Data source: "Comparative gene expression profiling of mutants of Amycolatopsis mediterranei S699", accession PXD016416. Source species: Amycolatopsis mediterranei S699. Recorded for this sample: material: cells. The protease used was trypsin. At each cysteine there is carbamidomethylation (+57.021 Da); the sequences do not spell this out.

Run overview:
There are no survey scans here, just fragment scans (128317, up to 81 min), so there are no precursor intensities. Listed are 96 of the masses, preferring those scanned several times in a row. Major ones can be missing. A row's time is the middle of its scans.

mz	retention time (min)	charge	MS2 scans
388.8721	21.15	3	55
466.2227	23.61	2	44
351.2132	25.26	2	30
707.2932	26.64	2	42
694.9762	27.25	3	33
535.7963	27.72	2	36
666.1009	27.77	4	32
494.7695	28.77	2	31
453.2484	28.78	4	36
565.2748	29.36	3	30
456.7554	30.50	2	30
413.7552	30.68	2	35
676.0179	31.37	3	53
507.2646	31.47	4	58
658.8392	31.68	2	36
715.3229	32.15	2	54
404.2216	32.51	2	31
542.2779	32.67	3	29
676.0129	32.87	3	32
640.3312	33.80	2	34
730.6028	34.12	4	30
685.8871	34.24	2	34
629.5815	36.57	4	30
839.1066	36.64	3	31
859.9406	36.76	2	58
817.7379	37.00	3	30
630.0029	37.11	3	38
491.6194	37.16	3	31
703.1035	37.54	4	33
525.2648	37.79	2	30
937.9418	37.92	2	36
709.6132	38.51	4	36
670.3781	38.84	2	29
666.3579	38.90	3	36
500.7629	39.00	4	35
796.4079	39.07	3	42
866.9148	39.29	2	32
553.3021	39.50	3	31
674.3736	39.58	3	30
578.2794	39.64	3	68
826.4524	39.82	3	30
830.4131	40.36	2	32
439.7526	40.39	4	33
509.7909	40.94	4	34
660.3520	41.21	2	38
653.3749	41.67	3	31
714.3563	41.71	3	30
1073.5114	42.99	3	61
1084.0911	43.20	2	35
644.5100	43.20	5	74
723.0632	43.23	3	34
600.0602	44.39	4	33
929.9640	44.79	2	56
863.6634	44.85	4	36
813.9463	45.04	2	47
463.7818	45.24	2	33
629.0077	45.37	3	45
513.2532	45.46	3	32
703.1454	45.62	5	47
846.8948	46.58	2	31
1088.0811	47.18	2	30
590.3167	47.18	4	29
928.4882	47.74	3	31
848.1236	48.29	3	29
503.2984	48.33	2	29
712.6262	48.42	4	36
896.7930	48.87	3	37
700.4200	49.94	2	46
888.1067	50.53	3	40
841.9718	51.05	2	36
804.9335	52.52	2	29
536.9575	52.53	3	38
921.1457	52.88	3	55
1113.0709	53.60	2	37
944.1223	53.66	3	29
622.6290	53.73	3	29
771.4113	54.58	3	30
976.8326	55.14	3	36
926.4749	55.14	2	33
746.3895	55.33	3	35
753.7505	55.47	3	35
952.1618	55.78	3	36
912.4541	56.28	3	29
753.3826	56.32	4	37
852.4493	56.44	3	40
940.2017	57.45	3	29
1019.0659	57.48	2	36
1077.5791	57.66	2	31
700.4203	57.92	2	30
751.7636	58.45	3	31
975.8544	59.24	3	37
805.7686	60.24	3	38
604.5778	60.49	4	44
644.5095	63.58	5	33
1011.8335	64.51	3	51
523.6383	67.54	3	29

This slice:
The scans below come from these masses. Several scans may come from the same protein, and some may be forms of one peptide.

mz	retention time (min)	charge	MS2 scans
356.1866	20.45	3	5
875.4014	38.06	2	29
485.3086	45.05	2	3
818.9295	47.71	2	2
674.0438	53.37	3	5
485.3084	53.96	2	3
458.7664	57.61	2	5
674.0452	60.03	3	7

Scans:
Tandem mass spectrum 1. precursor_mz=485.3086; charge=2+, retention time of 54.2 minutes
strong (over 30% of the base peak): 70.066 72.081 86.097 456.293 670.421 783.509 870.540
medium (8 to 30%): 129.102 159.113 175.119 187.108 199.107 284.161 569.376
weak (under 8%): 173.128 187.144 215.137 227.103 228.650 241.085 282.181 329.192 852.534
Call: VSLTLPALR
How sure: firm, 99%
From: 6-phosphogluconolactonase (pgl, A0A9R0U877)
Fragment matches: {"70.066": "immonium P", "72.081": "immonium V", "86.097": "immonium L/I", "159.113": "a2", "175.119": "y1", "187.108": "b2", "187.144": "int. LT-CO", "215.137": "int. LT", "228.650": "y4²⁺", "282.181": "b3-H2O", "456.293": "y4", "569.376": "y5", "670.421": "y6", "783.509": "y7", "852.534": "y8-H2O", "870.540": "y8"}

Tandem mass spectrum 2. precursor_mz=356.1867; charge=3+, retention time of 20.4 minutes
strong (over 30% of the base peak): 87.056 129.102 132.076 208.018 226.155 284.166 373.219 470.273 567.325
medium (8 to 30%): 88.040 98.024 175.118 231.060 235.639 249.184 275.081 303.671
Call: NCPKPPPTR
How sure: firm, 99%
From: 6-phosphogluconolactonase (pgl, A0A9R0U877)
Fragment matches: {"87.056": "a1", "175.118": "y1", "226.155": "int. PK", "235.639": "y4²⁺", "275.081": "b2", "284.166": "y5²⁺", "373.219": "y3", "470.273": "y4", "567.325": "y5"}

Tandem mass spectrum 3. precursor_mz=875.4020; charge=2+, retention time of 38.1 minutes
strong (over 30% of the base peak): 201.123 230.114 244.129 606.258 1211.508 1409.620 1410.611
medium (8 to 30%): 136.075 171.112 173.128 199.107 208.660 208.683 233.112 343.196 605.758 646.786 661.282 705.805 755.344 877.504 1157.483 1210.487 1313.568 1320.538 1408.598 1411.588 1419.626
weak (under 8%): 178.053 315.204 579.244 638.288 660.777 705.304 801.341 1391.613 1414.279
Call: no reliable match

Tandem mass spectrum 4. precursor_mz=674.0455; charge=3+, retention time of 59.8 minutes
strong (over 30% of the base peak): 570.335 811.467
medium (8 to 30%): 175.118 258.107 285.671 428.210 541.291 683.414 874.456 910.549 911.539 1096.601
Call: ADAVALALAGAGEVQLPVAGAR
How sure: good, 90%
From: 6-phosphogluconolactonase (pgl, A0A9R0U877)
Fragment matches: {"175.118": "y1", "258.107": "b3", "285.671": "y6²⁺", "428.210": "b5", "541.291": "b6", "570.335": "y6", "683.414": "y7", "811.467": "y8", "910.549": "y9", "1096.601": "y11"}

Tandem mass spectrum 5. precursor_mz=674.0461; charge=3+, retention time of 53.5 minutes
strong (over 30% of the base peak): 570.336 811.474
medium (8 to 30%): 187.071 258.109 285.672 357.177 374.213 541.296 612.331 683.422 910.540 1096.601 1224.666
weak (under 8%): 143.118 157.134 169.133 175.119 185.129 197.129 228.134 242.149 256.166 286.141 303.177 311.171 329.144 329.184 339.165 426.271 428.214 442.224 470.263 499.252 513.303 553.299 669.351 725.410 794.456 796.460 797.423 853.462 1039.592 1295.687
The same precursor as scan 4, but 6 min earlier. Shared peaks include that scan's b6, y1, y6, y6²⁺, y7, y8, y9 and y11.
Call: ADAVALALAGAGEVQLPVAGAR
How sure: firm, 99%
From: 6-phosphogluconolactonase (pgl, A0A9R0U877)
Fragment matches: {"157.134": "int. AL-CO", "169.133": "int. PV-CO", "175.119": "y1", "185.129": "int. AL", "187.071": "b2", "197.129": "int. PV", "228.134": "int. VQ", "242.149": "int. QL", "256.166": "int. ALA", "258.109": "b3", "285.672": "y6²⁺", "286.141": "int. DAV", "303.177": "y3", "329.184": "a4", "339.165": "b4-H2O", "357.177": "b4", "374.213": "y4", "428.214": "b5", "470.263": "int. EVQL", "513.303": "a6", "541.296": "b6", "553.299": "y6-NH3", "570.336": "y6", "612.331": "b7", "683.422": "y7", "725.410": "b8", "794.456": "y8-NH3", "796.460": "b9", "811.474": "y8", "853.462": "b10", "910.540": "y9", "1039.592": "y10", "1096.601": "y11", "1224.666": "y13", "1295.687": "y14"}

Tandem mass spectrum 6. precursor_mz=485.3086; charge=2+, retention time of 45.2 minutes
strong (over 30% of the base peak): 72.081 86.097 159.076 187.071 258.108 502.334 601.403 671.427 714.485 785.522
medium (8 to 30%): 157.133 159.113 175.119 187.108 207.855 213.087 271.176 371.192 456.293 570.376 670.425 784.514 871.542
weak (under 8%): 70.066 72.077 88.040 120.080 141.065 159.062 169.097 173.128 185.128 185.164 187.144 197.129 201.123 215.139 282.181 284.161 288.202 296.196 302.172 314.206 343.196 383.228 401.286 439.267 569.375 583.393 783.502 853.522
Same precursor as scan 1, but 9 min earlier. Recurring here: that scan's b2, y1, y4, y5, y6 and y7.
Call: VSLTLPALR
How sure: firm, 99%
From: 6-phosphogluconolactonase (pgl, A0A9R0U877)
Fragment matches: {"70.066": "immonium P", "72.081": "immonium V", "86.097": "immonium L/I", "159.113": "a2", "169.097": "b2-H2O", "175.119": "y1", "187.108": "b2", "271.176": "y2-NH3", "282.181": "b3-H2O", "284.161": "int. SLT-H2O", "288.202": "y2", "302.172": "int. SLT", "383.228": "b4-H2O", "439.267": "y4-NH3", "456.293": "y4", "569.375": "y5", "670.425": "y6", "783.502": "y7", "853.522": "y8-NH3"}
Probably mixed in: DAALVTILR, charge 2, m/z 486.30; its peaks: b2 187.071, b3 258.108, b4 371.192, y3 401.286, y4 502.334, y5 601.403, y6 714.485, y7 785.522

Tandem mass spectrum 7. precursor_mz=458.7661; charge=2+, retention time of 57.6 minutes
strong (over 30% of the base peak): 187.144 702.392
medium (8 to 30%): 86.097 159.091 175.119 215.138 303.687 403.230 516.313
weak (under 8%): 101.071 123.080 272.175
Call: TLWLLDR
How sure: firm, 99%
From: 6-phosphogluconolactonase (pgl, A0A9R0U877)
Fragment matches: {"86.097": "immonium L/I", "159.091": "immonium W", "175.119": "y1", "187.144": "a2", "215.138": "b2", "403.230": "y3", "516.313": "y4", "702.392": "y5"}

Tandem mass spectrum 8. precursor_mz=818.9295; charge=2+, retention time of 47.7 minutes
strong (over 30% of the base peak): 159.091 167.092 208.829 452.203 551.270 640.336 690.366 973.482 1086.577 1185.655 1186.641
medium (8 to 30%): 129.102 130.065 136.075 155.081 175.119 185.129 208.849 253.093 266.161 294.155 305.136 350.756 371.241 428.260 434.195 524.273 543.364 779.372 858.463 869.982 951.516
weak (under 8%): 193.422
Call: no reliable match

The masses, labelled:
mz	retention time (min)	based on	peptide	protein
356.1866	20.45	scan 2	NCPKPPPTR	pgl
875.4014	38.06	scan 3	no label	-
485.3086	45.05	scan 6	VSLTLPALR	pgl
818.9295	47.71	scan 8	no label	-
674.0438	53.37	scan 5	ADAVALALAGAGEVQLPVAGAR	pgl
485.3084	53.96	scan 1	VSLTLPALR	pgl
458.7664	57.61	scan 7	TLWLLDR	pgl
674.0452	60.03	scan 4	ADAVALALAGAGEVQLPVAGAR	pgl

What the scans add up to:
- Scans 1, 2, 4, 5, 6 and 7: 4 peptides of 6-phosphogluconolactonase (pgl, A0A9R0U877). These scans cover residues 180-197, 212-233 and 238-244 of its 259 residues.